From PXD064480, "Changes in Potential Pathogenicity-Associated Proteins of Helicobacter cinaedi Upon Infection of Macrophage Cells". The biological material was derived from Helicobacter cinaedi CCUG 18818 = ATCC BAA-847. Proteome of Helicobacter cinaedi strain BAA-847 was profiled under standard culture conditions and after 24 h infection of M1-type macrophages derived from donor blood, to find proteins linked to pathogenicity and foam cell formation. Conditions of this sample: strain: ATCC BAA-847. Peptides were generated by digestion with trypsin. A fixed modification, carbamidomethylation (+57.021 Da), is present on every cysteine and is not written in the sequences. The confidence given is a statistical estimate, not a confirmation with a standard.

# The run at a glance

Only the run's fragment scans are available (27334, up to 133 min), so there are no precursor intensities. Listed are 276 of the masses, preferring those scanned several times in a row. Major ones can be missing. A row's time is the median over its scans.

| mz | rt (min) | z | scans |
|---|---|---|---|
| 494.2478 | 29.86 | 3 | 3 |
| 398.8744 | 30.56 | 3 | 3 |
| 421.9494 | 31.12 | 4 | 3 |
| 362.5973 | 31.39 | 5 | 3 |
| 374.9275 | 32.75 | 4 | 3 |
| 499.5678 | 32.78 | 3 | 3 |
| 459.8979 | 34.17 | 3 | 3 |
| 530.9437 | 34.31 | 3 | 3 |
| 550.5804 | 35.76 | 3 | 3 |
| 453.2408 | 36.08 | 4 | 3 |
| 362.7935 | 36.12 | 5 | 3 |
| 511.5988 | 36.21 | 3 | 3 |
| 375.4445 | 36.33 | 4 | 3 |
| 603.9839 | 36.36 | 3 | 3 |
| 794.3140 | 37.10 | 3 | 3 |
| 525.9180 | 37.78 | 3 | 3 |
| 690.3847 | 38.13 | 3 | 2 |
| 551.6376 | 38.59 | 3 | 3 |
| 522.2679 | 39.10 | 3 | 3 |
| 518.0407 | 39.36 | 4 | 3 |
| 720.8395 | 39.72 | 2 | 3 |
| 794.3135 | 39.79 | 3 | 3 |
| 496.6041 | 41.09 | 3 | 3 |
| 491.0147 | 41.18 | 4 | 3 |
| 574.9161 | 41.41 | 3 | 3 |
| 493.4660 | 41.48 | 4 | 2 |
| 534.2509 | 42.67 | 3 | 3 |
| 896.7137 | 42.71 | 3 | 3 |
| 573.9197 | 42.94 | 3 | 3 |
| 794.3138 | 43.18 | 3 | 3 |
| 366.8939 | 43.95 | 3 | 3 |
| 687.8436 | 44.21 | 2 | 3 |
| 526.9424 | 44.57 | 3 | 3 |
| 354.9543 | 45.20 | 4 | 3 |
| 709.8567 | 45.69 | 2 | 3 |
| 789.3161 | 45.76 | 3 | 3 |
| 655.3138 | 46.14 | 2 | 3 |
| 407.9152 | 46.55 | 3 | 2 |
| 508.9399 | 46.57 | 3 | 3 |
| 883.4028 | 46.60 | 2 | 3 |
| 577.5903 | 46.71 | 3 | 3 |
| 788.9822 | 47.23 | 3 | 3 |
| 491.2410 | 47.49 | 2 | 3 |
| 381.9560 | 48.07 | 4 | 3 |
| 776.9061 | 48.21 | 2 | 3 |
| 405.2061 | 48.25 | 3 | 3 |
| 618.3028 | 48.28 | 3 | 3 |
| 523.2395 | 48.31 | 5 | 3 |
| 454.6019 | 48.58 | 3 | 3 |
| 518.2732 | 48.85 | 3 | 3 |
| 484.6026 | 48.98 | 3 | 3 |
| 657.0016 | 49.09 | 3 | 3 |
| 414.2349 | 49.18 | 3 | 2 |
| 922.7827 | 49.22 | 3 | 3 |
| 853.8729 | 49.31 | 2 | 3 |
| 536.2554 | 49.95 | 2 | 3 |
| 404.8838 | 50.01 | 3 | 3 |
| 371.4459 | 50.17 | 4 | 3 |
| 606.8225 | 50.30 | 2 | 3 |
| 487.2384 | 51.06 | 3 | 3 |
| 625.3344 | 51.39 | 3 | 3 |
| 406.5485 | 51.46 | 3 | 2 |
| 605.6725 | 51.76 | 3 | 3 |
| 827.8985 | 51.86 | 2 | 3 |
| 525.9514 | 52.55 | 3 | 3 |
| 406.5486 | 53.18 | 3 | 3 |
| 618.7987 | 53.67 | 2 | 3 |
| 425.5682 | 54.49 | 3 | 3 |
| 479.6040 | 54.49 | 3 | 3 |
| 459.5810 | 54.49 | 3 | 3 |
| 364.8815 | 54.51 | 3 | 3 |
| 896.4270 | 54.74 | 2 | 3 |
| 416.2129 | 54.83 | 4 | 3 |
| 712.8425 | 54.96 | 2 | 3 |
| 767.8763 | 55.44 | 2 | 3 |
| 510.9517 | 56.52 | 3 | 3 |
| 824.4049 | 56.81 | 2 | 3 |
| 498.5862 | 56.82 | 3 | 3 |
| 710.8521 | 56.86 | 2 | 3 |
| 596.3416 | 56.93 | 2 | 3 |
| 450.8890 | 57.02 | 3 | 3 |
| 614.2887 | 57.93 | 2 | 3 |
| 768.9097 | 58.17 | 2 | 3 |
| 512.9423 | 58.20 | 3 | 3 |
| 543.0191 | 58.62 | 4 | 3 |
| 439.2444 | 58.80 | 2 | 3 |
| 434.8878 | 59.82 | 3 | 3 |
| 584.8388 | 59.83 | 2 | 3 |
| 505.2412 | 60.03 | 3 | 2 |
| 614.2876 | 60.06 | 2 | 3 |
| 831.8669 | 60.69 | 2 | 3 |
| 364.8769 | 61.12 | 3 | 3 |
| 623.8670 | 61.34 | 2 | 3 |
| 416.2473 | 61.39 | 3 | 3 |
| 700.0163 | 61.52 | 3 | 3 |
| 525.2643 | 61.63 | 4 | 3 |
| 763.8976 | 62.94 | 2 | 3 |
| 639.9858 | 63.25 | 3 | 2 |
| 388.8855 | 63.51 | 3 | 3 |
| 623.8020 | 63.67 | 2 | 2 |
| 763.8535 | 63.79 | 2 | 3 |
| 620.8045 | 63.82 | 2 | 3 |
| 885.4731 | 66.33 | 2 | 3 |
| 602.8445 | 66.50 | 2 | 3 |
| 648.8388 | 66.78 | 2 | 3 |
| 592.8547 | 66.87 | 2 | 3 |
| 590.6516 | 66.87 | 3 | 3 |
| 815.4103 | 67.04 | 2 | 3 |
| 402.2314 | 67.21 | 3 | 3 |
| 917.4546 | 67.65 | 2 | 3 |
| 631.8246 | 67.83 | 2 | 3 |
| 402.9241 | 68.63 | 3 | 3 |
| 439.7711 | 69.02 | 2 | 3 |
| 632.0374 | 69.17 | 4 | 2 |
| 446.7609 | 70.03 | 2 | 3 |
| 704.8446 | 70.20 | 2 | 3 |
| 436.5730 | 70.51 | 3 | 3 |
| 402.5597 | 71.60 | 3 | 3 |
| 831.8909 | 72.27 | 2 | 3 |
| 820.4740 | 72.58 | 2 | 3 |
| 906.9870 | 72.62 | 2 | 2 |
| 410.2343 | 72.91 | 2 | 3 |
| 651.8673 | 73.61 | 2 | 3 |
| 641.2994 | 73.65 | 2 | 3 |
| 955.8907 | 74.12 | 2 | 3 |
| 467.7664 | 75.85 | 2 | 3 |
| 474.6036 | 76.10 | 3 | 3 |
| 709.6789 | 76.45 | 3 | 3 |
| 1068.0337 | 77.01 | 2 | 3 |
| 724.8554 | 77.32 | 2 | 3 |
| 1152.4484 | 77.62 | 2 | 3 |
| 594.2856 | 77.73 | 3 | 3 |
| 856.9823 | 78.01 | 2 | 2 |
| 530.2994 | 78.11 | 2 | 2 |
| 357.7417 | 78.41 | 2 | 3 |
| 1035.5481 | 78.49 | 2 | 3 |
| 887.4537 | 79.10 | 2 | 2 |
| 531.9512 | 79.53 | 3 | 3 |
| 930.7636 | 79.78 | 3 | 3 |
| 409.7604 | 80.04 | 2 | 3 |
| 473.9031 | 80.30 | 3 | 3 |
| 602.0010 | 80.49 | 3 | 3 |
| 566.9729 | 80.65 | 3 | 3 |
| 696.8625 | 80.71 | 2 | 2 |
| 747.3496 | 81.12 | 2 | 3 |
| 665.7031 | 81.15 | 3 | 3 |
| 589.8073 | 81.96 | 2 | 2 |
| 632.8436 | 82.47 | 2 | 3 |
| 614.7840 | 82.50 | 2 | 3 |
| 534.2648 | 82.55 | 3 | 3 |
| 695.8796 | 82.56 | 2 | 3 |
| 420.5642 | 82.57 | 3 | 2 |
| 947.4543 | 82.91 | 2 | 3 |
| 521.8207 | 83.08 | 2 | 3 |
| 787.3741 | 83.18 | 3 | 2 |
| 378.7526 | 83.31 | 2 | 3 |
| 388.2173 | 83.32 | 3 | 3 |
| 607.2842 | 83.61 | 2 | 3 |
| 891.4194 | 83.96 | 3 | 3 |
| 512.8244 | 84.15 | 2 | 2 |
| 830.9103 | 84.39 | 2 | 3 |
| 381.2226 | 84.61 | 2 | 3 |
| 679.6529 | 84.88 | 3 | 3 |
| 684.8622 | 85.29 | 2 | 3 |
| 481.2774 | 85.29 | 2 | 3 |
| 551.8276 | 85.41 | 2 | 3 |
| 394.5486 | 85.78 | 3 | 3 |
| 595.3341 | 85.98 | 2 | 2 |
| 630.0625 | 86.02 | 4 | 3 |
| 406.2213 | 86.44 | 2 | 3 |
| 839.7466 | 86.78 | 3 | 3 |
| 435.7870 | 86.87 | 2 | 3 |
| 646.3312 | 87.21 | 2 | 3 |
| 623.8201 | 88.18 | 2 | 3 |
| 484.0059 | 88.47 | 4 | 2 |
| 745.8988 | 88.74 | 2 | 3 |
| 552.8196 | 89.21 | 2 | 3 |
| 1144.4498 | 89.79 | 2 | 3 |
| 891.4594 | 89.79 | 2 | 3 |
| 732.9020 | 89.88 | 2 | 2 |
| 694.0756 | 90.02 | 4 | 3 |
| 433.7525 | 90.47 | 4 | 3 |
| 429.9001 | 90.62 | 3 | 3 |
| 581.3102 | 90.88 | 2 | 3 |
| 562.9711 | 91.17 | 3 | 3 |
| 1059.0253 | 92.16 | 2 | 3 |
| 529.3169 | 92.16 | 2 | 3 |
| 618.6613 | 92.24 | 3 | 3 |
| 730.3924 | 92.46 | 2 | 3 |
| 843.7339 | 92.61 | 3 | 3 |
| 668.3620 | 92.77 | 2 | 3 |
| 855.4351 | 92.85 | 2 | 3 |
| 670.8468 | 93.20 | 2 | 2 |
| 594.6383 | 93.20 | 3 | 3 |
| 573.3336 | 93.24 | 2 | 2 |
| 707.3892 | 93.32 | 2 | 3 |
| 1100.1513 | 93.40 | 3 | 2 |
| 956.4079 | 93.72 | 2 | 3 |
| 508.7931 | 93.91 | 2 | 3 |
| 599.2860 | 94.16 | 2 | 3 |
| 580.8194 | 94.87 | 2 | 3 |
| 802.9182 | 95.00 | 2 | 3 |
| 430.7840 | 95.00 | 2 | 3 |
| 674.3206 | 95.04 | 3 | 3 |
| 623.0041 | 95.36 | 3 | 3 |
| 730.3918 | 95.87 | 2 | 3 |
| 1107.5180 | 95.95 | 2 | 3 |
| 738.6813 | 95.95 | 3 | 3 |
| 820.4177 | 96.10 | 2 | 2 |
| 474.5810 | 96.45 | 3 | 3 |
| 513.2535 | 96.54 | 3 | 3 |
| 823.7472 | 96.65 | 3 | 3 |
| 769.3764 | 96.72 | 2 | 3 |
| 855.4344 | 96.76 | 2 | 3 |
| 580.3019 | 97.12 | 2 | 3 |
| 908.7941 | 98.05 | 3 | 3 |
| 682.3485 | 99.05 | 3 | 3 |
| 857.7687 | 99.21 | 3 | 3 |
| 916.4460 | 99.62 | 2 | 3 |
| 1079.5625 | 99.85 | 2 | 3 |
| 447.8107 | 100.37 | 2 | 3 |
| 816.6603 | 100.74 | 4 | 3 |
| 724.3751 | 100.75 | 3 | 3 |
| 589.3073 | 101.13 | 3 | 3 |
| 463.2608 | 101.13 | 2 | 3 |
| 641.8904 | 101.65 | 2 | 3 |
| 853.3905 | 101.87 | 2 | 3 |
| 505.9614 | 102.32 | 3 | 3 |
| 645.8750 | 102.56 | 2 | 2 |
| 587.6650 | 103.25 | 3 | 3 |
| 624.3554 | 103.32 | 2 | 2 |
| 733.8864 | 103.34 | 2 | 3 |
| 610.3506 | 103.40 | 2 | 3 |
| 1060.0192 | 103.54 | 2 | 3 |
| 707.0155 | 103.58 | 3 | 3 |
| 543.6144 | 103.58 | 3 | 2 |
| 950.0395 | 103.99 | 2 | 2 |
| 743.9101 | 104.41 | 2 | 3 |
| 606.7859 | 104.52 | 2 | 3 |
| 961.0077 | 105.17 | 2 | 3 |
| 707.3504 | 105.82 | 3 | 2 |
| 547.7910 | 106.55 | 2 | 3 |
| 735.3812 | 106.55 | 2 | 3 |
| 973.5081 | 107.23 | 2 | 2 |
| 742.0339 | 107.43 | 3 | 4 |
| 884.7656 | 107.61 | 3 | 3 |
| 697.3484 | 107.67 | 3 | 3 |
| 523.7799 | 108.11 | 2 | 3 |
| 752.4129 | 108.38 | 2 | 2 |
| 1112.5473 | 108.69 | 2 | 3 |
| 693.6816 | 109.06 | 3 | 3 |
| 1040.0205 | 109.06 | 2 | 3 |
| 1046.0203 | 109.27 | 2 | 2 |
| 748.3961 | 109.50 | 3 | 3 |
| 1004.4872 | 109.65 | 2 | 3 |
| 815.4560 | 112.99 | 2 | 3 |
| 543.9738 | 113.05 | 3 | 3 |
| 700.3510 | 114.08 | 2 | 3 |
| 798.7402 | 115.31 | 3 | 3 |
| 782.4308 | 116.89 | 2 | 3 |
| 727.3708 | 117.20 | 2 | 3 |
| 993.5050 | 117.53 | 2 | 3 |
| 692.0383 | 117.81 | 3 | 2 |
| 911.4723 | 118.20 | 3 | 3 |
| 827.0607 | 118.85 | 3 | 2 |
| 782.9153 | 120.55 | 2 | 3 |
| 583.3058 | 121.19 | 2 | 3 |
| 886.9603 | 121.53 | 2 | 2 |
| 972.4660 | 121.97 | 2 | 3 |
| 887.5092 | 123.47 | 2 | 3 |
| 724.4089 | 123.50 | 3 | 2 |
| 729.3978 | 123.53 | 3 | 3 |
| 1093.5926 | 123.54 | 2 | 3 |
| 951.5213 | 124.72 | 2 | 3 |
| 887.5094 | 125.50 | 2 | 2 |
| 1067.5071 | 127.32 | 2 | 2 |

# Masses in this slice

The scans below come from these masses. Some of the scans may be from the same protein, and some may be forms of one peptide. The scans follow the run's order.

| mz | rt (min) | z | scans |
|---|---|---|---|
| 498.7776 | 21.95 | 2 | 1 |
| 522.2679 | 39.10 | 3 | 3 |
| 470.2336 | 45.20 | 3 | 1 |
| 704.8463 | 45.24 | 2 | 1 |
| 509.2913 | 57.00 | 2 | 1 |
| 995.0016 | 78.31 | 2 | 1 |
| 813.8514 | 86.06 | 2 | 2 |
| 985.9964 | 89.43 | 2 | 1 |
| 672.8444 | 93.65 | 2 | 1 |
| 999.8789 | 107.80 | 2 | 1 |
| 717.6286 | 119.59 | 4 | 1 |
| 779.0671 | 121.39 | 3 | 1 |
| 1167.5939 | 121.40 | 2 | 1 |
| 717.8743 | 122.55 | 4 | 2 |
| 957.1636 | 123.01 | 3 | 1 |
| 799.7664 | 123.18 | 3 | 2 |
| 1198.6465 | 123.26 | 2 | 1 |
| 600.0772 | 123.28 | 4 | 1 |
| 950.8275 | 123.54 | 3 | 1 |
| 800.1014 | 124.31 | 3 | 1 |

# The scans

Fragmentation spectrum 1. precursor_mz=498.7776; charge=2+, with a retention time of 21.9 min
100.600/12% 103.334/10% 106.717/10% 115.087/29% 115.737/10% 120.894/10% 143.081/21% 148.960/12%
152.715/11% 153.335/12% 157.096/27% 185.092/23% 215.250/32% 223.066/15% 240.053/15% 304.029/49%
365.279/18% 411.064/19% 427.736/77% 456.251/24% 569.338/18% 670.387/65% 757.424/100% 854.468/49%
Possible sequences:
* AAPSTITHAK (near certain, 99%)
Source protein: Thioredoxin reductase (trxB_1, A0AAI8MK11)
Matched peaks:
456.251,y4
569.338,y5
670.387,y6
757.424,y7
854.468,y8
427.736,y8(2+)
143.081,b2
115.087,a2
157.096,PS-CO internal
185.092,PS internal

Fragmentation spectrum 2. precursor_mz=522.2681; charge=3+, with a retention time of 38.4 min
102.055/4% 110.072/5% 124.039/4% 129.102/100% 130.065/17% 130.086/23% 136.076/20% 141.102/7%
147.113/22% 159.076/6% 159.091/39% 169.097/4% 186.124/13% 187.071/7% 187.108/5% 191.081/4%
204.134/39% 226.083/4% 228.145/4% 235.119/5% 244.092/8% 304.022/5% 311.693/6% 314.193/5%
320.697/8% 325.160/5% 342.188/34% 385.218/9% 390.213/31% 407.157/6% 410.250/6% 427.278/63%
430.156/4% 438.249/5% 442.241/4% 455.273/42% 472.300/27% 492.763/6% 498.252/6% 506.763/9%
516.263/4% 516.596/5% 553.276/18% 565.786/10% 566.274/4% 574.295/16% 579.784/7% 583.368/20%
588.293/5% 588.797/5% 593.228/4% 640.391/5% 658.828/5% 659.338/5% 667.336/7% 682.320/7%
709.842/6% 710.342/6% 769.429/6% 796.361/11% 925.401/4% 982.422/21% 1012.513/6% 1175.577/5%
Possible sequences:
* RANLKGENEYWGK (near certain, 99%)
Source protein: Thioredoxin reductase (trxB_1, A0AAI8MK11)
Matched peaks:
147.113,y1
204.134,y2
390.213,y3
553.276,y4
682.320,y5
796.361,y6
925.401,y7
982.422,y8
228.145,b2
342.188,b3
455.273,b4
583.368,b5
640.391,b6
320.697,b6(2+)
769.429,b7
385.218,b7(2+)
442.241,b8(2+)
1012.513,b9
506.763,b9(2+)
1175.577,b10
588.293,b10(2+)
709.842,b12(2+)
129.102,y1-H2O
130.086,y1-NH3
186.124,y2-H2O
187.108,y2-NH3
325.160,b3-NH3
438.249,b4-NH3
311.693,b6-H2O(2+)
498.252,b9-NH3(2+)
579.784,b10-NH3(2+)
314.193,a3
427.278,a4
516.263,prec-H2O(3+)
516.596,prec-NH3(3+)
159.076,GE-CO internal
187.071,GE internal
226.083,EN-H2O internal
244.092,EN internal
407.157,NEY internal
430.156,GENE internal
102.055,imm E
136.076,imm Y
159.091,imm W
588.797,b10(2+)+i
710.342,b12(2+)+i

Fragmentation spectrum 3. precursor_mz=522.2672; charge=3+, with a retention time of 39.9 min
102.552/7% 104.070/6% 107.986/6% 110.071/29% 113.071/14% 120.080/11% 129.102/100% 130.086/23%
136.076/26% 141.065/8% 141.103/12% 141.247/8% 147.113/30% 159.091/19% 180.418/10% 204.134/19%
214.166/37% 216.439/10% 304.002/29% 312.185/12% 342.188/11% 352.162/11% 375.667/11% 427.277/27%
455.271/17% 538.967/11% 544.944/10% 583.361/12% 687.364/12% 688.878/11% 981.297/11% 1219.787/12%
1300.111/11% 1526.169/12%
Same precursor as scan 2. Shared peaks include scan 2's b3, b4, b5, y1 and y2.
Possible sequences:
* RANLKGENEYWGK (very likely, 90%)
Source protein: Thioredoxin reductase (trxB_1, A0AAI8MK11)
Matched peaks:
147.113,y1
204.134,y2
342.188,b3
455.271,b4
583.361,b5
129.102,y1-H2O
130.086,y1-NH3
312.185,b6-NH3(2+)
427.277,a4
136.076,imm Y
159.091,imm W

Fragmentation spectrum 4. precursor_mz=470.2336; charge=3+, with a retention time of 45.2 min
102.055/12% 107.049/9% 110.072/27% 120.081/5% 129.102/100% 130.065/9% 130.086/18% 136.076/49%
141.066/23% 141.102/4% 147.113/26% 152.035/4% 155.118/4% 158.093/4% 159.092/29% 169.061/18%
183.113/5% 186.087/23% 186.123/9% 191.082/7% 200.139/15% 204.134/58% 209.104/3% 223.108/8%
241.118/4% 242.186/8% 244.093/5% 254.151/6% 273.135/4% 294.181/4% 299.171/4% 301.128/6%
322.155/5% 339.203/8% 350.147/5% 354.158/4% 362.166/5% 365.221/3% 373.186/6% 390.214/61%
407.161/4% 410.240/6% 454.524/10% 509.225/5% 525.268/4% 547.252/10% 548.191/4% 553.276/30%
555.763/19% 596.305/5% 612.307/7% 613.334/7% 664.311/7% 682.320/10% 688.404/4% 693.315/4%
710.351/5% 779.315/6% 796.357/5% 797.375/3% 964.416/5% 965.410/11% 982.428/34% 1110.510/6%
Against scan 3, the neutral mass is about 156.10 Da lighter. The peaks in common include scan 3's y1 and y2. Moved by the same mass: that scan's b3 to 186.087 (b2 here), b4 to 299.171 (b3 here).
Possible sequences:
* ANLKGENEYWGK (near certain, 99%)
Source protein: Thioredoxin reductase (trxB_1, A0AAI8MK11)
Matched peaks:
147.113,y1
204.134,y2
390.214,y3
553.276,y4
682.320,y5
796.357,y6
982.428,y8
555.763,y9(2+)
612.307,y10(2+)
186.087,b2
299.171,b3
613.334,b6
129.102,y1-H2O
130.086,y1-NH3
186.123,y2-H2O
373.186,y3-NH3
664.311,y5-H2O
964.416,y8-H2O
547.252,y9-NH3(2+)
169.061,b2-NH3
410.240,b4-NH3
596.305,b6-NH3
710.351,b7-NH3
158.093,a2
242.186,LK internal
244.093,EN internal
322.155,YW-CO internal
350.147,YW internal
102.055,imm E
136.076,imm Y
159.092,imm W

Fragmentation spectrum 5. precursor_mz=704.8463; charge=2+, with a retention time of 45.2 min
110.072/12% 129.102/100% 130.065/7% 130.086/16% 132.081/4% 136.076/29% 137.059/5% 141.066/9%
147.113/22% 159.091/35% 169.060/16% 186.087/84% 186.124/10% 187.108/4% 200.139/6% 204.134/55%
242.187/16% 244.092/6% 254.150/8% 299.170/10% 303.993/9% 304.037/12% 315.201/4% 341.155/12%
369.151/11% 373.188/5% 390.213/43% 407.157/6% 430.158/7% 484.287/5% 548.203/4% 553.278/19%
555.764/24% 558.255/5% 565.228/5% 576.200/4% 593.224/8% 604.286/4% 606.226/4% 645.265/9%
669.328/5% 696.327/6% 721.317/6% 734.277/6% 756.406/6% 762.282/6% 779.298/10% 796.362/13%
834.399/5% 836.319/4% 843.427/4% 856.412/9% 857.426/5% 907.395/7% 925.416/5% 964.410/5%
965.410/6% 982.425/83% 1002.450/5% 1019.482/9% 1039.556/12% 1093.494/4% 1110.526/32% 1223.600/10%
The same neutral mass as scan 4, at another charge and at about the same time. The peaks in common include scan 4's b3, y1, y2, y3, y4, y6, y8 and y9(2+).
Possible sequences:
* ANLKGENEYWGK (near certain, 99%)
Source protein: Thioredoxin reductase (trxB_1, A0AAI8MK11)
Matched peaks:
147.113,y1
204.134,y2
390.213,y3
553.278,y4
796.362,y6
982.425,y8
1110.526,y9
555.764,y9(2+)
1223.600,y10
669.328,y11(2+)
186.087,b2
299.170,b3
484.287,b5
856.412,b8
1019.482,b9
129.102,y1-H2O
130.086,y1-NH3
186.124,y2-H2O
187.108,y2-NH3
373.188,y3-NH3
907.395,y7-H2O
964.410,y8-H2O
965.410,y8-NH3
1093.494,y9-NH3
169.060,b2-NH3
1002.450,b9-NH3
696.327,prec-NH3(2+)
242.187,LK internal
244.092,EN internal
407.157,NEY internal
430.158,GENE internal
136.076,imm Y
159.091,imm W

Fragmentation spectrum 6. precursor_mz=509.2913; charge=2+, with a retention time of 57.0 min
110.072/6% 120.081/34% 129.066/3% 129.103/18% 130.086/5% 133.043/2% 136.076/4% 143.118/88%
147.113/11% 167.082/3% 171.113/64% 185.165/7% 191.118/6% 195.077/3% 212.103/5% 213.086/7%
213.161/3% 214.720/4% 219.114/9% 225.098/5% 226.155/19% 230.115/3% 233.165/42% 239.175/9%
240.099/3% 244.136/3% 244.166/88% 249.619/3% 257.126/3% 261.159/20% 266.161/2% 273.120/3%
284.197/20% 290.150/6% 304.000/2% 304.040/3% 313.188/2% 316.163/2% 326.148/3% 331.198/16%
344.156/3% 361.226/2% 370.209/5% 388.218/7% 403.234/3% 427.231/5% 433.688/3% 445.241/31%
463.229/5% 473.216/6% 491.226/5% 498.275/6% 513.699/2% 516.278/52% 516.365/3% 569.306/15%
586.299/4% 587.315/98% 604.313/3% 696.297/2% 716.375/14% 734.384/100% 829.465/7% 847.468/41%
Possible sequences:
* AVIFAAGGSPK (near certain, 99%)
Source protein: Thioredoxin reductase (trxB_1, A0AAI8MK11)
Matched peaks:
147.113,y1
244.166,y2
331.198,y3
388.218,y4
445.241,y5
516.278,y6
587.315,y7
734.384,y8
847.468,y9
171.113,b2
284.197,b3
129.103,y1-H2O
130.086,y1-NH3
226.155,y2-H2O
313.188,y3-H2O
370.209,y4-H2O
427.231,y5-H2O
569.306,y7-H2O
716.375,y8-H2O
829.465,y9-H2O
143.118,a2
129.066,AG internal
185.165,VI-CO internal
191.118,FA-CO internal
213.161,VI internal
219.114,FA internal
233.165,IF-CO internal
257.126,AAGG internal
261.159,IF internal
273.120,AGGS internal
290.150,FAA internal
403.234,IFAA internal
120.081,imm F

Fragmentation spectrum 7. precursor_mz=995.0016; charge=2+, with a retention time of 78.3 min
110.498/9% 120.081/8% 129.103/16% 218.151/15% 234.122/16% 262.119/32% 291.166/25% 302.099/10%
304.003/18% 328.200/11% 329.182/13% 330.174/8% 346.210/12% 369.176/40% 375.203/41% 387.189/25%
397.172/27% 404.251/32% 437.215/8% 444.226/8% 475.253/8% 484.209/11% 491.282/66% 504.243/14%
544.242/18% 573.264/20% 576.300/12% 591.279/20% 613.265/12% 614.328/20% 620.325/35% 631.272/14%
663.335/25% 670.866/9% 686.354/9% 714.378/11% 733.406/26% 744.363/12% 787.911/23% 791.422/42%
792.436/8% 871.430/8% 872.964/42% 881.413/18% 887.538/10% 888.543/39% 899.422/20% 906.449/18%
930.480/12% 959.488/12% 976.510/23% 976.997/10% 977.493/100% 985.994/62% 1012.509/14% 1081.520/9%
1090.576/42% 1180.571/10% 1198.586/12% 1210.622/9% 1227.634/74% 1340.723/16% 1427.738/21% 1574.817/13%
Possible sequences:
* EN[Deamidated]GIFSIHLADKSTEQAK (near certain, 99%)
Source protein: Thioredoxin reductase (trxB_1, A0AAI8MK11)
Matched peaks:
218.151,y2
346.210,y3
475.253,y4
576.300,y5
663.335,y6
791.422,y7
906.449,y8
977.493,y9
1090.576,y10
1227.634,y11
614.328,y11(2+)
1340.723,y12
670.866,y12(2+)
1427.738,y13
714.378,y13(2+)
1574.817,y14
787.911,y14(2+)
872.964,y16(2+)
930.480,y17(2+)
302.099,b3
899.422,b8
1012.509,b9
1198.586,b11
129.103,y1-H2O
328.200,y3-H2O
329.182,y3-NH3
959.488,y9-H2O
1210.622,y11-NH3
397.172,b4-H2O
544.242,b5-H2O
631.272,b6-H2O
744.363,b7-H2O
881.413,b8-H2O
1180.571,b11-H2O
591.279,b11-NH3(2+)
871.430,a8
985.994,prec-H2O(2+)
437.215,HLAD internal
120.081,imm F

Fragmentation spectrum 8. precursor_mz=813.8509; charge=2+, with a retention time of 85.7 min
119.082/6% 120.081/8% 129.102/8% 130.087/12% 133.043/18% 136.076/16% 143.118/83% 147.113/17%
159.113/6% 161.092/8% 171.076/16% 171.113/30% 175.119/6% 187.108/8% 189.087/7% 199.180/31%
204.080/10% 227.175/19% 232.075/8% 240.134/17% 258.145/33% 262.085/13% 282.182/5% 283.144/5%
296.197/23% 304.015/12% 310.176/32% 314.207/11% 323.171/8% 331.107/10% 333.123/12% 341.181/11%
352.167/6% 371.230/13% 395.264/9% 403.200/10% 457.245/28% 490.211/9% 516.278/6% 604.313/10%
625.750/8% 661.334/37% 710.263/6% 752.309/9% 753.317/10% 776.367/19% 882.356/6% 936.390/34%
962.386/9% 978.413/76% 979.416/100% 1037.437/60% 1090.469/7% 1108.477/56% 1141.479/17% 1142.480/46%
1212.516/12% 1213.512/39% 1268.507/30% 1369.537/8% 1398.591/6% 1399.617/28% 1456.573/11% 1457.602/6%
Possible sequences:
* GISTCATCDGFFYK (near certain, 99%)
Source protein: Thioredoxin reductase (trxB_1, A0AAI8MK11)
Matched peaks:
147.113,y1
310.176,y2
457.245,y3
604.313,y4
661.334,y5
776.367,y6
936.390,y7
1037.437,y8
1108.477,y9
1268.507,y10
171.113,b2
258.145,b3
129.102,y1-H2O
130.087,y1-NH3
1090.469,y9-H2O
625.750,y10-H2O(2+)
240.134,b3-H2O
341.181,b4-H2O
143.118,a2
161.092,ST-CO internal
171.076,ST-H2O internal
189.087,ST internal
204.080,CA-CO internal
232.075,CA internal
262.085,TC internal
333.123,TCA internal
352.167,GFF internal
120.081,imm F
133.043,imm C(cam)
136.076,imm Y
Another precursor seems to contribute: IISVAYPESCIGCR [z=2] - y1 175.119, b2 227.175, b3 314.207, y8 978.413, y9 1141.479, y10 1212.516

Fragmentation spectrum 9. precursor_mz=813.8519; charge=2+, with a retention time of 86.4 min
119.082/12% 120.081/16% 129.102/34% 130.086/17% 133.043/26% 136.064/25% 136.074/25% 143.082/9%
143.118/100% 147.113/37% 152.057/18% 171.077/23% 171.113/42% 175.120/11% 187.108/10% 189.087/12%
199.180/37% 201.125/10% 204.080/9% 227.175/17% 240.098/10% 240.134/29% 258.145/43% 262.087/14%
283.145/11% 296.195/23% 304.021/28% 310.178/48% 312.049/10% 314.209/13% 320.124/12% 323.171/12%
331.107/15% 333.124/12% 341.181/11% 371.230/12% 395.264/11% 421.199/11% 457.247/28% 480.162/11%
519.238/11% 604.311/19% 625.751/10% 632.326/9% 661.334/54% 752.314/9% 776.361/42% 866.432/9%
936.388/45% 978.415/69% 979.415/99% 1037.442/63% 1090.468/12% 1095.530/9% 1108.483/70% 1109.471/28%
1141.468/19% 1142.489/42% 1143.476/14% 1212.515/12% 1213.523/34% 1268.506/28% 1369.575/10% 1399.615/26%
The same precursor as scan 8. The peaks in common include that scan's y3, y4, y5, y6, y7, y8, y9 and y10.
Possible sequences:
* GISTCATCDGFFYK (near certain, 99%)
Source protein: Thioredoxin reductase (trxB_1, A0AAI8MK11)
Matched peaks:
147.113,y1
310.178,y2
457.247,y3
604.311,y4
661.334,y5
776.361,y6
936.388,y7
1037.442,y8
1108.483,y9
1268.506,y10
1369.575,y11
171.113,b2
258.145,b3
129.102,y1-H2O
130.086,y1-NH3
1090.468,y9-H2O
625.751,y10-H2O(2+)
240.134,b3-H2O
341.181,b4-H2O
143.118,a2
171.077,ST-H2O internal
189.087,ST internal
201.125,IS internal
262.087,TC internal
320.124,DGF internal
333.124,TCA internal
120.081,imm F
133.043,imm C(cam)
136.074,imm Y
Another precursor seems to contribute: IISVAYPESCIGCR [z=2] - y1 175.120, b2 227.175, b3 314.209, y6 752.314, y8 978.415, y10 1212.515

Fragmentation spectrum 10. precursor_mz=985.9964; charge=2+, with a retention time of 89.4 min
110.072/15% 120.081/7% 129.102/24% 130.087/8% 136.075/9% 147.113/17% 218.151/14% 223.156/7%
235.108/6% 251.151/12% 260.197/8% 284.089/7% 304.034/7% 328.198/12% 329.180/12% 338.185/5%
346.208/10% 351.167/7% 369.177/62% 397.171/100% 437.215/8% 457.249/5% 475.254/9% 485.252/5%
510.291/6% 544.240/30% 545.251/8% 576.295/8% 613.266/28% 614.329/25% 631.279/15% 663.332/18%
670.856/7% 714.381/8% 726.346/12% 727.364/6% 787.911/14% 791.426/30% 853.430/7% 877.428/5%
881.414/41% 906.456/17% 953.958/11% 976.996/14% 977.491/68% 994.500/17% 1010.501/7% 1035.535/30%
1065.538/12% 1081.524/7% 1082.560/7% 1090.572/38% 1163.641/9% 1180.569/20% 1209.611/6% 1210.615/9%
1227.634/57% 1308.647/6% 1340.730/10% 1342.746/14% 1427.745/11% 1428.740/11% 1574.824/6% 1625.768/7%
Against scan 7, this peptide measures about 18.01 Da lighter. Shared peaks include that scan's y11, y11(2+), y12, y12(2+), y13, y13(2+), y14 and y14(2+). Shifted by that mass: scan 7's b3 to 284.089, b8 to 881.414, b9 to 994.500, b11 to 1180.569.
Possible sequences:
* EN[Ammonia-loss]GIFSIHLADKSTEQAK (likely, 70%)
Source protein: Thioredoxin reductase (trxB_1, A0AAI8MK11), if the peptide is right
Matched peaks:
147.113,y1
218.151,y2
346.208,y3
475.254,y4
576.295,y5
663.332,y6
791.426,y7
906.456,y8
977.491,y9
1090.572,y10
1227.634,y11
614.329,y11(2+)
1340.730,y12
670.856,y12(2+)
1427.745,y13
714.381,y13(2+)
1574.824,y14
787.911,y14(2+)
284.089,b3
397.171,b4
544.240,b5
631.279,b6
881.414,b8
994.500,b9
1065.538,b10
1180.569,b11
1308.647,b12
1625.768,b15
877.428,b16(2+)
129.102,y1-H2O
130.087,y1-NH3
328.198,y3-H2O
329.180,y3-NH3
457.249,y4-H2O
1209.611,y11-H2O
1210.615,y11-NH3
613.266,b6-H2O
726.346,b7-H2O
369.177,a4
976.996,prec-H2O(2+)
223.156,IH-CO internal
235.108,FS internal
251.151,IH internal
338.185,SIH internal
437.215,HLAD internal
485.252,FSIH internal
110.072,imm H
120.081,imm F
1428.740,y13+i

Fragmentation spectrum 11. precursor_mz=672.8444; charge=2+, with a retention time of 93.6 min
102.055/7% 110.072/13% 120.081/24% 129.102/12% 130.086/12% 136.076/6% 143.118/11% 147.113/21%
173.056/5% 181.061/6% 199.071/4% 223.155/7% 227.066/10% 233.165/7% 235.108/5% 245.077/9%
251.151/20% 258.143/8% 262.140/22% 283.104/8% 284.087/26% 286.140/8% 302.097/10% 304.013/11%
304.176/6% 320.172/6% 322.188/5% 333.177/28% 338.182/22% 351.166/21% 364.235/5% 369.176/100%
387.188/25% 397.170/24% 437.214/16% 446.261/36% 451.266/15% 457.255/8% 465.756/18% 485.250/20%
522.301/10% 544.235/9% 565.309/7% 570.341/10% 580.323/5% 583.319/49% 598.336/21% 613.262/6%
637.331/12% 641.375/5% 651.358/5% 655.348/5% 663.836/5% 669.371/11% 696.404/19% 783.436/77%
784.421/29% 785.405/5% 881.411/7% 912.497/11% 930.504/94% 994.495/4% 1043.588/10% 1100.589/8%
Against scan 7, the neutral mass is about 644.31 Da lighter. Recurring here: that scan's b3. Moved by the same mass: scan 7's y7 to 147.113 (y1 here), y8 to 262.140 (y2 here), y9 to 333.177 (y3 here), y10 to 446.261 (y4 here), y11 to 583.319 (y5 here).
Possible sequences:
* EN[Deamidated]GIFSIHLADK (near certain, 98%)
Source protein: Thioredoxin reductase (trxB_1, A0AAI8MK11)
Matched peaks:
147.113,y1
262.140,y2
333.177,y3
446.261,y4
583.319,y5
696.404,y6
783.436,y7
930.504,y8
465.756,y8(2+)
1043.588,y9
522.301,y9(2+)
245.077,b2
302.097,b3
129.102,y1-H2O
130.086,y1-NH3
565.309,y5-H2O
912.497,y8-H2O
227.066,b2-H2O
284.087,b3-H2O
397.170,b4-H2O
544.235,b5-H2O
881.411,b8-H2O
994.495,b9-H2O
102.055,a1
663.836,prec-H2O(2+)
173.056,N[Deamidated]G internal
223.155,IH-CO internal
235.108,FS internal
251.151,IH internal
286.140,N[Deamidated]GI internal
320.172,SIH-H2O internal
322.188,HLA internal
338.182,SIH internal
364.235,IHL internal
437.214,HLAD internal
451.266,SIHL internal
485.250,FSIH internal
110.072,imm H
120.081,imm F

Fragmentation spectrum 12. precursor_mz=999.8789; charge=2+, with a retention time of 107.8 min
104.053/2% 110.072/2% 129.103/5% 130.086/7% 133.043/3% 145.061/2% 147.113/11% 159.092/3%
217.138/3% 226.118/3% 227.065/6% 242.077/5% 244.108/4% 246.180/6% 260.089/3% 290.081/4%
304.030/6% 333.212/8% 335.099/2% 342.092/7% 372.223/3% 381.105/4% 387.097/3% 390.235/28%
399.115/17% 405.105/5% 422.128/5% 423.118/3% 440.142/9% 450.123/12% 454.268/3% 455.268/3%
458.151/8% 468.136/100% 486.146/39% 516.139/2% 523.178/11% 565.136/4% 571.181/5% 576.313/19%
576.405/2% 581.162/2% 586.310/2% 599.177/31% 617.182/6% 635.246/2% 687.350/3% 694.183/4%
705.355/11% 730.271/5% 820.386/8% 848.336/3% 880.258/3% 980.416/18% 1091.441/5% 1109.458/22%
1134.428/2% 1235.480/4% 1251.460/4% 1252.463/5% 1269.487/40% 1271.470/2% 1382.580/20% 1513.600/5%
Possible sequences:
* [Gln->pyro-Glu]-QDDGSMLCECDEWGSVK (near certain, 99%)
Source protein: Thioredoxin reductase (trxB_1, A0AAI8MK11)
Matched peaks:
147.113,y1
246.180,y2
333.212,y3
390.235,y4
576.313,y5
705.355,y6
820.386,y7
980.416,y8
1109.458,y9
1269.487,y10
635.246,y10(2+)
1382.580,y11
1513.600,y12
227.065,b2
342.092,b3
399.115,b4
486.146,b5
617.182,b6
730.271,b7
129.103,y1-H2O
130.086,y1-NH3
372.223,y4-H2O
687.350,y6-H2O
1091.441,y9-H2O
1251.460,y10-H2O
1252.463,y10-NH3
381.105,b4-H2O
468.136,b5-H2O
599.177,b6-H2O
458.151,a5
145.061,GS internal
242.077,DGS-H2O internal
244.108,WG internal
260.089,DGS internal
290.081,CE internal
387.097,ECD-H2O internal
405.105,ECD internal
565.136,CECD internal
104.053,imm M
133.043,imm C(cam)
159.092,imm W

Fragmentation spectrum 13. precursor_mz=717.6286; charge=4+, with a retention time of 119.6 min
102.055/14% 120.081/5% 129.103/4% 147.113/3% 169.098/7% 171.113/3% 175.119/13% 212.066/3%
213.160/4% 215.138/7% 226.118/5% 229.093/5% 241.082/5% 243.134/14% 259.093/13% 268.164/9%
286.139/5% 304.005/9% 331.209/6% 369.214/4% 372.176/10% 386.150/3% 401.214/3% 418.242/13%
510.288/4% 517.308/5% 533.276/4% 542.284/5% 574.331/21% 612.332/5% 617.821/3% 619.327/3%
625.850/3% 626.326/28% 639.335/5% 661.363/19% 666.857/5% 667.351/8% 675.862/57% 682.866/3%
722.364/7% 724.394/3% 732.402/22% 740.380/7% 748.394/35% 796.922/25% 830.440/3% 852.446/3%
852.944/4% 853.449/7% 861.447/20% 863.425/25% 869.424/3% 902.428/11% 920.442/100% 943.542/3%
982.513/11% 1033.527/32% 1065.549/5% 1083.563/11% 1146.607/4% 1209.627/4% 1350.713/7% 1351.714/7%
Possible sequences:
* NNDKIHFITPAVIEEILGDSSGVSGVR (near certain, 99%)
Source protein: Thioredoxin reductase (trxB_1, A0AAI8MK11)
Matched peaks:
175.119,y1
331.209,y3
418.242,y4
517.308,y5
574.331,y6
661.363,y7
748.394,y8
863.425,y9
920.442,y10
1033.527,y11
1146.607,y12
229.093,b2
722.364,b6
869.424,b7
982.513,b8
1083.563,b9
542.284,b9(2+)
626.326,b11(2+)
1350.713,b12
675.862,b12(2+)
732.402,b13(2+)
796.922,b14(2+)
861.447,b15(2+)
612.332,b16(3+)
401.214,y4-NH3
902.428,y10-H2O
212.066,b2-NH3
1065.549,b9-H2O
533.276,b9-H2O(2+)
617.821,b11-NH3(2+)
666.857,b12-H2O(2+)
667.351,b12-NH3(2+)
852.446,b15-H2O(2+)
852.944,b15-NH3(2+)
169.098,PA internal
171.113,AV internal
213.160,VI internal
215.138,IT internal
241.082,EE-H2O internal
243.134,IE internal
259.093,EE internal
268.164,PAV internal
286.139,LGD internal
369.214,TPAV internal
372.176,IEE internal
639.335,PAVIEE internal
102.055,imm E
120.081,imm F
853.449,b15-NH3(2+)+i
1351.714,b12+i

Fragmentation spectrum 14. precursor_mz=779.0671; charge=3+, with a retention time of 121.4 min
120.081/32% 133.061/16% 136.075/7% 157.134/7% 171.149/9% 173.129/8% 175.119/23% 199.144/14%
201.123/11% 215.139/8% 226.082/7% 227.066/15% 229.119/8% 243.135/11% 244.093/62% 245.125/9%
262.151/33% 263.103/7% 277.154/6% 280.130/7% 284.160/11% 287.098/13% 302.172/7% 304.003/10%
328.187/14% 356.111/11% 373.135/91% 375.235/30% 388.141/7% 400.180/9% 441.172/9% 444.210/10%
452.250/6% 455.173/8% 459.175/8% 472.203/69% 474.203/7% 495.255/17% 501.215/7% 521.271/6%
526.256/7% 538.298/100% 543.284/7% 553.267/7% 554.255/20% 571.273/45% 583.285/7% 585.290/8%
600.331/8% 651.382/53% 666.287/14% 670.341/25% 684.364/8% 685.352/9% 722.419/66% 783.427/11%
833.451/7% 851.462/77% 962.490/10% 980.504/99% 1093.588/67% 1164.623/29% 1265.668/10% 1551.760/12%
Possible sequences:
* DQEVVVLGGGDTALEEAIYLSR with an M+1 precursor (near certain, 99%)
Source protein: Thioredoxin reductase (trxB_1, A0AAI8MK11)
Matched peaks:
175.119,y1
262.151,y2
375.235,y3
538.298,y4
651.382,y5
722.419,y6
851.462,y7
980.504,y8
1093.588,y9
1164.623,y10
1265.668,y11
1551.760,y15
244.093,b2
373.135,b3
472.203,b4
571.273,b5
670.341,b6
783.427,b7
245.125,y2-NH3
521.271,y4-NH3
833.451,y7-H2O
962.490,y8-H2O
226.082,b2-H2O
227.066,b2-NH3
356.111,b3-NH3
455.173,b4-NH3
553.267,b5-H2O
444.210,a4
171.149,VV-CO internal
173.129,LS-CO internal
199.144,VV internal
201.123,LS internal
215.139,LE-CO internal
229.119,EV internal
243.135,LE internal
277.154,IY internal
287.098,GGGD internal
328.187,EVV internal
136.075,imm Y

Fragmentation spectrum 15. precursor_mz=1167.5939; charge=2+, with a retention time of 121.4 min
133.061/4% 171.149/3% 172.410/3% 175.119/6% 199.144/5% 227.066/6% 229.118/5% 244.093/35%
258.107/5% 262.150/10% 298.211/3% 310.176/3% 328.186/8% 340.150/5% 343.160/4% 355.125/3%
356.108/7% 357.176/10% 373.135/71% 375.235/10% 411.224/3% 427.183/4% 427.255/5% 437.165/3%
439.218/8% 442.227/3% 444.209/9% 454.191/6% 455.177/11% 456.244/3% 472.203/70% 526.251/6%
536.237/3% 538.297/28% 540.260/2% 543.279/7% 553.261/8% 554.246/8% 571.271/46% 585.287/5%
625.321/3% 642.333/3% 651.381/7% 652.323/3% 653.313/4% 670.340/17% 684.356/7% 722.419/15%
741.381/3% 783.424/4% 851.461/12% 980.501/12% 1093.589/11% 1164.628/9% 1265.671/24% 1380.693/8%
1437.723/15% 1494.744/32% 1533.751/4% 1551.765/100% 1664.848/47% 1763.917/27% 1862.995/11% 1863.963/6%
Possible sequences:
* DQEVVVLGGGDTALEEAIYLSR (near certain, 99%)
Source protein: Thioredoxin reductase (trxB_1, A0AAI8MK11)
Matched peaks:
175.119,y1
262.150,y2
375.235,y3
538.297,y4
651.381,y5
722.419,y6
851.461,y7
980.501,y8
1093.589,y9
1164.628,y10
1265.671,y11
1380.693,y12
1437.723,y13
1494.744,y14
1551.765,y15
1664.848,y16
1763.917,y17
1862.995,y18
244.093,b2
373.135,b3
472.203,b4
571.271,b5
670.340,b6
783.424,b7
1533.751,y15-H2O
227.066,b2-NH3
355.125,b3-H2O
356.108,b3-NH3
454.191,b4-H2O
455.177,b4-NH3
553.261,b5-H2O
554.246,b5-NH3
652.323,b6-H2O
653.313,b6-NH3
444.209,a4
543.279,a5
171.149,VV-CO internal
199.144,VV internal
229.118,EV internal
258.107,QE internal
298.211,VVV internal
310.176,EVV-H2O internal
328.186,EVV internal
357.176,QEV internal
427.255,EVVV internal
456.244,QEVV internal

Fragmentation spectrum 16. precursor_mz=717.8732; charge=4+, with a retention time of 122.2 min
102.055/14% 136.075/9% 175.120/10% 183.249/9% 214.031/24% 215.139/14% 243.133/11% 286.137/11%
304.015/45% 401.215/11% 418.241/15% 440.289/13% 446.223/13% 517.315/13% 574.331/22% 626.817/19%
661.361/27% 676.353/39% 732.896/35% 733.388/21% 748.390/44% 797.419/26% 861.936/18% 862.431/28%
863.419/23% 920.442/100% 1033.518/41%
Relative to scan 13, the neutral mass is about 0.98 Da heavier. Recurring here: that scan's y4, y5, y6, y7, y8, y9, y10 and y11. Shifted by that mass, divided by the ion's charge: that scan's b11(2+) to 626.817, b12(2+) to 676.353, b13(2+) to 732.896, b14(2+) to 797.419, b15(2+) to 861.936.
Possible sequences:
* NN[Deamidated]DKIHFITPAVIEEILGDSSGVSGVR (toss-up, 60%)
* N[Deamidated]NDKIHFITPAVIEEILGDSSGVSGVR (long shot, 30%)
Too few site-determining ions to place the modification firmly.
Source protein: Thioredoxin reductase (trxB_1, A0AAI8MK11)
Matched peaks for the leading candidate:
175.120,y1
418.241,y4
517.315,y5
574.331,y6
661.361,y7
748.390,y8
863.419,y9
920.442,y10
1033.518,y11
626.817,b11(2+)
676.353,b12(2+)
732.896,b13(2+)
797.419,b14(2+)
861.936,b15(2+)
401.215,y4-NH3
215.139,IT internal
243.133,IE internal
286.137,LGD internal
102.055,imm E
862.431,b15(2+)+i

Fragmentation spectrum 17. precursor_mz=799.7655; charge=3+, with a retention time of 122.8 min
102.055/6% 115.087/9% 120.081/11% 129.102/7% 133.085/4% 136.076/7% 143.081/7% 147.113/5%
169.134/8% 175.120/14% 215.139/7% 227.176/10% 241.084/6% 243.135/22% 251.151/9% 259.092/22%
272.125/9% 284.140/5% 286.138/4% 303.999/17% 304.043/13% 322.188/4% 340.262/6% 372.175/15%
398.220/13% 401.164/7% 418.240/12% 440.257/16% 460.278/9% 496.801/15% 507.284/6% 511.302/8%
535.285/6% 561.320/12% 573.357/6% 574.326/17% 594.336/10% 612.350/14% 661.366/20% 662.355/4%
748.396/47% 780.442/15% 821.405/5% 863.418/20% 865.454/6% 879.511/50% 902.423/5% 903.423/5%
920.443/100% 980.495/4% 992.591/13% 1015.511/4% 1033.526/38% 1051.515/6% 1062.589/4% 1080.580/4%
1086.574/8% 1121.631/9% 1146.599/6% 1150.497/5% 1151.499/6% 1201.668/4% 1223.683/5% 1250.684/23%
Possible sequences:
* IHFITPAVIEEILGDSSGVSGVR with an M+1 precursor (near certain, 99%)
Source protein: Thioredoxin reductase (trxB_1, A0AAI8MK11)
Matched peaks:
175.120,y1
418.240,y4
574.326,y6
661.366,y7
748.396,y8
863.418,y9
920.443,y10
1033.526,y11
1146.599,y12
251.151,b2
398.220,b3
511.302,b4
612.350,b5
780.442,b7
879.511,b8
440.257,b8(2+)
992.591,b9
496.801,b9(2+)
1121.631,b10
561.320,b10(2+)
1250.684,b11
902.423,y10-H2O
903.423,y10-NH3
1015.511,y11-H2O
594.336,b5-H2O
215.139,IT internal
227.176,IL internal
241.084,EE-H2O internal
243.135,IE internal
259.092,EE internal
286.138,LGD internal
372.175,IEE internal
102.055,imm E
120.081,imm F

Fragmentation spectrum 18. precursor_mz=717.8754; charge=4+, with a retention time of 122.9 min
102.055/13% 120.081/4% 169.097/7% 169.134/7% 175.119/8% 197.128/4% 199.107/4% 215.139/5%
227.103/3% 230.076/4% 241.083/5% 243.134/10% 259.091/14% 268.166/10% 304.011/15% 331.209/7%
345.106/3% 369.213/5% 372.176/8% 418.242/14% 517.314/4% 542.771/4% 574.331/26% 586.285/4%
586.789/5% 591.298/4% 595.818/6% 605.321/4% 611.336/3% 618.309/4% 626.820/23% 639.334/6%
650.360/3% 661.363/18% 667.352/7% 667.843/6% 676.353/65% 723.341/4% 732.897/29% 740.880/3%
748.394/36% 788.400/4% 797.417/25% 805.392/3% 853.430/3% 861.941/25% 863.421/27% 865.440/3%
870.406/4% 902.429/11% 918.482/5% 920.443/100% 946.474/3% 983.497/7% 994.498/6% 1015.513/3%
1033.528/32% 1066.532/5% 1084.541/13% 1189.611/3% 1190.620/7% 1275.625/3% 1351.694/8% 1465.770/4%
Relative to scan 13, this peptide measures about 0.99 Da heavier. Recurring here: scan 13's y4, y5, y6, y7, y8, y9, y10 and y11. Shifted by that mass: scan 13's b2 to 230.076, b6 to 723.341, b7 to 870.406, b8 to 983.497, b9 to 1084.541.
Possible sequences:
* N[Deamidated]NDKIHFITPAVIEEILGDSSGVSGVR (toss-up, 50%)
* NN[Deamidated]DKIHFITPAVIEEILGDSSGVSGVR (toss-up, 45%)
Too few site-determining ions to place the modification firmly.
Source protein: Thioredoxin reductase (trxB_1, A0AAI8MK11)
Matched peaks for the leading candidate:
175.119,y1
331.209,y3
418.242,y4
517.314,y5
574.331,y6
661.363,y7
748.394,y8
863.421,y9
920.443,y10
1033.528,y11
230.076,b2
345.106,b3
586.285,b5
723.341,b6
870.406,b7
983.497,b8
1084.541,b9
542.771,b9(2+)
591.298,b10(2+)
626.820,b11(2+)
1351.694,b12
676.353,b12(2+)
732.897,b13(2+)
797.417,b14(2+)
861.941,b15(2+)
918.482,b16(2+)
902.429,y10-H2O
1015.513,y11-H2O
1066.532,b9-H2O
618.309,b11-NH3(2+)
667.352,b12-H2O(2+)
667.843,b12-NH3(2+)
853.430,b15-NH3(2+)
169.097,PA internal
197.128,IT-H2O internal
199.107,TP internal
215.139,IT internal
241.083,EE-H2O internal
243.134,IE internal
259.091,EE internal
268.166,PAV internal
369.213,TPAV internal
372.176,IEE internal
639.334,PAVIEE internal
102.055,imm E
120.081,imm F

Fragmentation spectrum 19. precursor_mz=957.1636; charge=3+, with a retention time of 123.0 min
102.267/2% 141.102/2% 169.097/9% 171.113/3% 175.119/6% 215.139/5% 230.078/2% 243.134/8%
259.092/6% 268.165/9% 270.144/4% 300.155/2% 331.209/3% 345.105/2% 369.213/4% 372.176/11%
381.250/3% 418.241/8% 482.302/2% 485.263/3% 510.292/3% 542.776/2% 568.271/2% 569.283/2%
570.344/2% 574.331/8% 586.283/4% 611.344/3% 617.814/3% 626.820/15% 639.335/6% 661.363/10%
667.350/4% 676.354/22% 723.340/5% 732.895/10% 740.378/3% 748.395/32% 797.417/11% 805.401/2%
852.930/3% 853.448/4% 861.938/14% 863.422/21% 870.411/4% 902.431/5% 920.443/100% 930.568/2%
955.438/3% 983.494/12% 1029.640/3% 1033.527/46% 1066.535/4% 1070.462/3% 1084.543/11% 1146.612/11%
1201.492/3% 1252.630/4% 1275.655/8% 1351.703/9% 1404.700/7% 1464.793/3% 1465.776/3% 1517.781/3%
Possible sequences:
* N[Deamidated]NDKIHFITPAVIEEILGDSSGVSGVR with an M+1 precursor (likely, 65%)
* NN[Deamidated]DKIHFITPAVIEEILGDSSGVSGVR with an M+1 precursor (long shot, 25%)
Source protein: Thioredoxin reductase (trxB_1, A0AAI8MK11)
Matched peaks for the leading candidate:
175.119,y1
331.209,y3
418.241,y4
574.331,y6
661.363,y7
748.395,y8
863.422,y9
920.443,y10
1033.527,y11
1146.612,y12
1275.655,y13
1404.700,y14
1517.781,y15
230.078,b2
345.105,b3
586.283,b5
723.340,b6
870.411,b7
983.494,b8
1084.543,b9
542.776,b9(2+)
1252.630,b11
626.820,b11(2+)
1351.703,b12
676.354,b12(2+)
1464.793,b13
732.895,b13(2+)
797.417,b14(2+)
861.938,b15(2+)
902.431,y10-H2O
568.271,b5-H2O
1066.535,b9-H2O
617.814,b11-H2O(2+)
667.350,b12-H2O(2+)
852.930,b15-H2O(2+)
141.102,PA-CO internal
169.097,PA internal
171.113,AV internal
215.139,IT internal
243.134,IE internal
259.092,EE internal
268.165,PAV internal
270.144,TPA internal
369.213,TPAV internal
372.176,IEE internal
381.250,PAVI internal
485.263,IEEI internal
510.292,PAVIE internal
639.335,PAVIEE internal

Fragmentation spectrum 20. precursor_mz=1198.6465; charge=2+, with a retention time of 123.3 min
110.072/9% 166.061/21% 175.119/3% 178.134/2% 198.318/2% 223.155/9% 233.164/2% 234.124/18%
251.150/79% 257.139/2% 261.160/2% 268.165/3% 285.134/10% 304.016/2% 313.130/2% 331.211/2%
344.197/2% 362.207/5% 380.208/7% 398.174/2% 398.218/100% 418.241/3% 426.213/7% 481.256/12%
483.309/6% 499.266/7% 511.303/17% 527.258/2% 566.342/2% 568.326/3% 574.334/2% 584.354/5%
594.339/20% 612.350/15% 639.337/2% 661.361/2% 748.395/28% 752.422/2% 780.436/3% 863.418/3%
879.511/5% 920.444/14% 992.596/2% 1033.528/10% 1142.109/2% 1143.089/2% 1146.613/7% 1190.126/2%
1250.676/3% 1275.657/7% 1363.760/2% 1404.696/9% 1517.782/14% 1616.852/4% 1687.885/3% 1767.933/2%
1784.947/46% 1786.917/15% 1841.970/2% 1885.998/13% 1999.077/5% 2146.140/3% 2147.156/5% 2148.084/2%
Compared with scan 13, this peptide measures about 471.21 Da lighter. Recurring here: that scan's y4, y6, y7, y8, y9, y10, y11 and y12. Shifted by that mass: that scan's b6 to 251.150 (b2 here), b7 to 398.218 (b3 here), b8 to 511.303 (b4 here), b9 to 612.350 (b5 here), b12 to 879.511 (b8 here).
Possible sequences:
* IHFITPAVIEEILGDSSGVSGVR (near certain, 99%)
Source protein: Thioredoxin reductase (trxB_1, A0AAI8MK11)
Matched peaks:
175.119,y1
331.211,y3
418.241,y4
574.334,y6
661.361,y7
748.395,y8
863.418,y9
920.444,y10
1033.528,y11
1146.613,y12
1275.657,y13
1404.696,y14
1517.782,y15
1616.852,y16
1687.885,y17
1784.947,y18
1885.998,y19
1999.077,y20
2146.140,y21
1142.109,y22(2+)
251.150,b2
398.218,b3
511.303,b4
612.350,b5
780.436,b7
879.511,b8
992.596,b9
1250.676,b11
1363.760,b12
380.208,b3-H2O
594.339,b5-H2O
223.155,a2
483.309,a4
584.354,a5
1190.126,prec-NH3(2+)
233.164,FI-CO internal
257.139,HF-CO internal
261.160,FI internal
268.165,PAV internal
285.134,HF internal
344.197,FIT-H2O internal
362.207,FIT internal
499.266,HFIT internal
639.337,PAVIEE internal
110.072,imm H
2147.156,y21+i

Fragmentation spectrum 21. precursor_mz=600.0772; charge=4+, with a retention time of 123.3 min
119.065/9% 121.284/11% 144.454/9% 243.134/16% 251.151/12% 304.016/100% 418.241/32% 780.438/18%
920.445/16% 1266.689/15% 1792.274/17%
Possible sequences:
* IHFITPAVIEEILGDSSGVSGVR with an M+1 precursor (toss-up, 60%)
Source protein: Thioredoxin reductase (trxB_1, A0AAI8MK11), if the peptide is right
Matched peaks:
418.241,y4
920.445,y10
251.151,b2
780.438,b7

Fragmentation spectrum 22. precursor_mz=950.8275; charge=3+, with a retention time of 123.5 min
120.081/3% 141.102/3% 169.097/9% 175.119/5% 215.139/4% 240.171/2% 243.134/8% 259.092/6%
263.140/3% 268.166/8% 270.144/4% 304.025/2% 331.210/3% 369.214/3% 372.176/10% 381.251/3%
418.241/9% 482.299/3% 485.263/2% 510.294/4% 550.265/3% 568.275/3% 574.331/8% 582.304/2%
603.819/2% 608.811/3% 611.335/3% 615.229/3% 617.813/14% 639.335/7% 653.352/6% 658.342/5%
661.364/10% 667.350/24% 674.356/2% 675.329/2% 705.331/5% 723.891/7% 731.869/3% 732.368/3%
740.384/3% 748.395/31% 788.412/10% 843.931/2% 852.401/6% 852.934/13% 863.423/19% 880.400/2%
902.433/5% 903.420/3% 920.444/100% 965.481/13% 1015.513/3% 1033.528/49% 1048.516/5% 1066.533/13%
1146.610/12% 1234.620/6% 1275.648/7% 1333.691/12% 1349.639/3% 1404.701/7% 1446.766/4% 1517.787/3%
Possible sequences:
* N[Ammonia-loss]NDKIHFITPAVIEEILGDSSGVSGVR (long shot, 35%)
* NN[Ammonia-loss]DKIHFITPAVIEEILGDSSGVSGVR (long shot, 35%)
Too few site-determining ions to place the modification firmly.
Source protein: Thioredoxin reductase (trxB_1, A0AAI8MK11), if the peptide is right
Matched peaks for the leading candidate:
175.119,y1
331.210,y3
418.241,y4
574.331,y6
661.364,y7
748.395,y8
863.423,y9
920.444,y10
1033.528,y11
1146.610,y12
1275.648,y13
1404.701,y14
1517.787,y15
568.275,b5
705.331,b6
852.401,b7
965.481,b8
1066.533,b9
1234.620,b11
617.813,b11(2+)
1333.691,b12
667.350,b12(2+)
1446.766,b13
723.891,b13(2+)
788.412,b14(2+)
852.934,b15(2+)
902.433,y10-H2O
903.420,y10-NH3
1015.513,y11-H2O
550.265,b5-H2O
1048.516,b9-H2O
608.811,b11-H2O(2+)
658.342,b12-H2O(2+)
843.931,b15-H2O(2+)
141.102,PA-CO internal
169.097,PA internal
215.139,IT internal
243.134,IE internal
259.092,EE internal
268.166,PAV internal
270.144,TPA internal
369.214,TPAV internal
372.176,IEE internal
381.251,PAVI internal
485.263,IEEI internal
510.294,PAVIE internal
639.335,PAVIEE internal
120.081,imm F

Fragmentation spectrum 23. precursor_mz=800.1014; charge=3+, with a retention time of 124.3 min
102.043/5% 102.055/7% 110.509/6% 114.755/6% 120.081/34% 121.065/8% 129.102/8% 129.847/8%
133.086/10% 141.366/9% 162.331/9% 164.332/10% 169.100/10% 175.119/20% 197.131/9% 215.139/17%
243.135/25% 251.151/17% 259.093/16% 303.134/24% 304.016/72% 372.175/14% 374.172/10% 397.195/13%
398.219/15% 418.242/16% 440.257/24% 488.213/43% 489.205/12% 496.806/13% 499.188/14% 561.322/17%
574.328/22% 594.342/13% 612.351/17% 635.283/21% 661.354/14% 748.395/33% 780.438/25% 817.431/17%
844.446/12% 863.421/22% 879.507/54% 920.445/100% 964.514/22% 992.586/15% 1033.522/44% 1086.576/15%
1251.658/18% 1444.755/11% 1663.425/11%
Possible sequences:
* IHFITPAVIEEILGDSSGVSGVR with an M+2 precursor (near certain, 99%)
Source protein: Thioredoxin reductase (trxB_1, A0AAI8MK11)
Matched peaks:
175.119,y1
418.242,y4
574.328,y6
661.354,y7
748.395,y8
863.421,y9
920.445,y10
1033.522,y11
844.446,y17(2+)
251.151,b2
398.219,b3
612.351,b5
780.438,b7
879.507,b8
440.257,b8(2+)
992.586,b9
496.806,b9(2+)
561.322,b10(2+)
594.342,b5-H2O
215.139,IT internal
243.135,IE internal
259.093,EE internal
372.175,IEE internal
102.055,imm E
120.081,imm F

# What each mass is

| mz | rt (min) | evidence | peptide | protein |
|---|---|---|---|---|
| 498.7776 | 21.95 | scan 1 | AAPSTITHAK | Thioredoxin reductase (A0AAI8MK11) |
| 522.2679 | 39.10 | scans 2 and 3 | RANLKGENEYWGK | Thioredoxin reductase (A0AAI8MK11) |
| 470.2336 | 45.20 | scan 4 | ANLKGENEYWGK | Thioredoxin reductase (A0AAI8MK11) |
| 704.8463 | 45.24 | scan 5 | ANLKGENEYWGK | Thioredoxin reductase (A0AAI8MK11) |
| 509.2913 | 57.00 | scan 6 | AVIFAAGGSPK | Thioredoxin reductase (A0AAI8MK11) |
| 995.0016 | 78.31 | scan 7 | EN[Deamidated]GIFSIHLADKSTEQAK | Thioredoxin reductase (A0AAI8MK11) |
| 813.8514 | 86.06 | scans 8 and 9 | GISTCATCDGFFYK | Thioredoxin reductase (A0AAI8MK11) |
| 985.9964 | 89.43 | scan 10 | EN[Ammonia-loss]GIFSIHLADKSTEQAK (uncertain) | Thioredoxin reductase (A0AAI8MK11), if the peptide is right |
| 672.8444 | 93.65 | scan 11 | EN[Deamidated]GIFSIHLADK | Thioredoxin reductase (A0AAI8MK11) |
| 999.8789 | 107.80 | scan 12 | [Gln->pyro-Glu]-QDDGSMLCECDEWGSVK | Thioredoxin reductase (A0AAI8MK11) |
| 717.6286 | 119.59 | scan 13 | NNDKIHFITPAVIEEILGDSSGVSGVR | Thioredoxin reductase (A0AAI8MK11) |
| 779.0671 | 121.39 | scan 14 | DQEVVVLGGGDTALEEAIYLSR with an M+1 precursor | Thioredoxin reductase (A0AAI8MK11) |
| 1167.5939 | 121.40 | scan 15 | DQEVVVLGGGDTALEEAIYLSR | Thioredoxin reductase (A0AAI8MK11) |
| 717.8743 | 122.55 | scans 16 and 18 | NN[Deamidated]DKIHFITPAVIEEILGDSSGVSGVR (site uncertain) | Thioredoxin reductase (A0AAI8MK11) |
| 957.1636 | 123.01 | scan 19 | N[Deamidated]NDKIHFITPAVIEEILGDSSGVSGVR with an M+1 precursor (uncertain) | Thioredoxin reductase (A0AAI8MK11) |
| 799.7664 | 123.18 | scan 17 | IHFITPAVIEEILGDSSGVSGVR with an M+1 precursor | Thioredoxin reductase (A0AAI8MK11) |
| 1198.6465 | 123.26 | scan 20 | IHFITPAVIEEILGDSSGVSGVR | Thioredoxin reductase (A0AAI8MK11) |
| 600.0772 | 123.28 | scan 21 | IHFITPAVIEEILGDSSGVSGVR with an M+1 precursor (uncertain) | Thioredoxin reductase (A0AAI8MK11), if the peptide is right |
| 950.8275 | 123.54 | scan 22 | N[Ammonia-loss]NDKIHFITPAVIEEILGDSSGVSGVR (only a guess) | Thioredoxin reductase (A0AAI8MK11), if the peptide is right |
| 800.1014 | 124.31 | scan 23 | IHFITPAVIEEILGDSSGVSGVR with an M+2 precursor | Thioredoxin reductase (A0AAI8MK11) |

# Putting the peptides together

- Scans 1, 2, 3, 4, 5, 6, 7, 8, 9, 11, 12, 13, 14, 15, 16, 17, 18, 19, 20 and 23: 11 peptides of Thioredoxin reductase (trxB_1, A0AAI8MK11). These scans cover residues 87-164, 180-216 and 248-264 of its 311 residues. Scans 10, 21 and 22 may belong here too.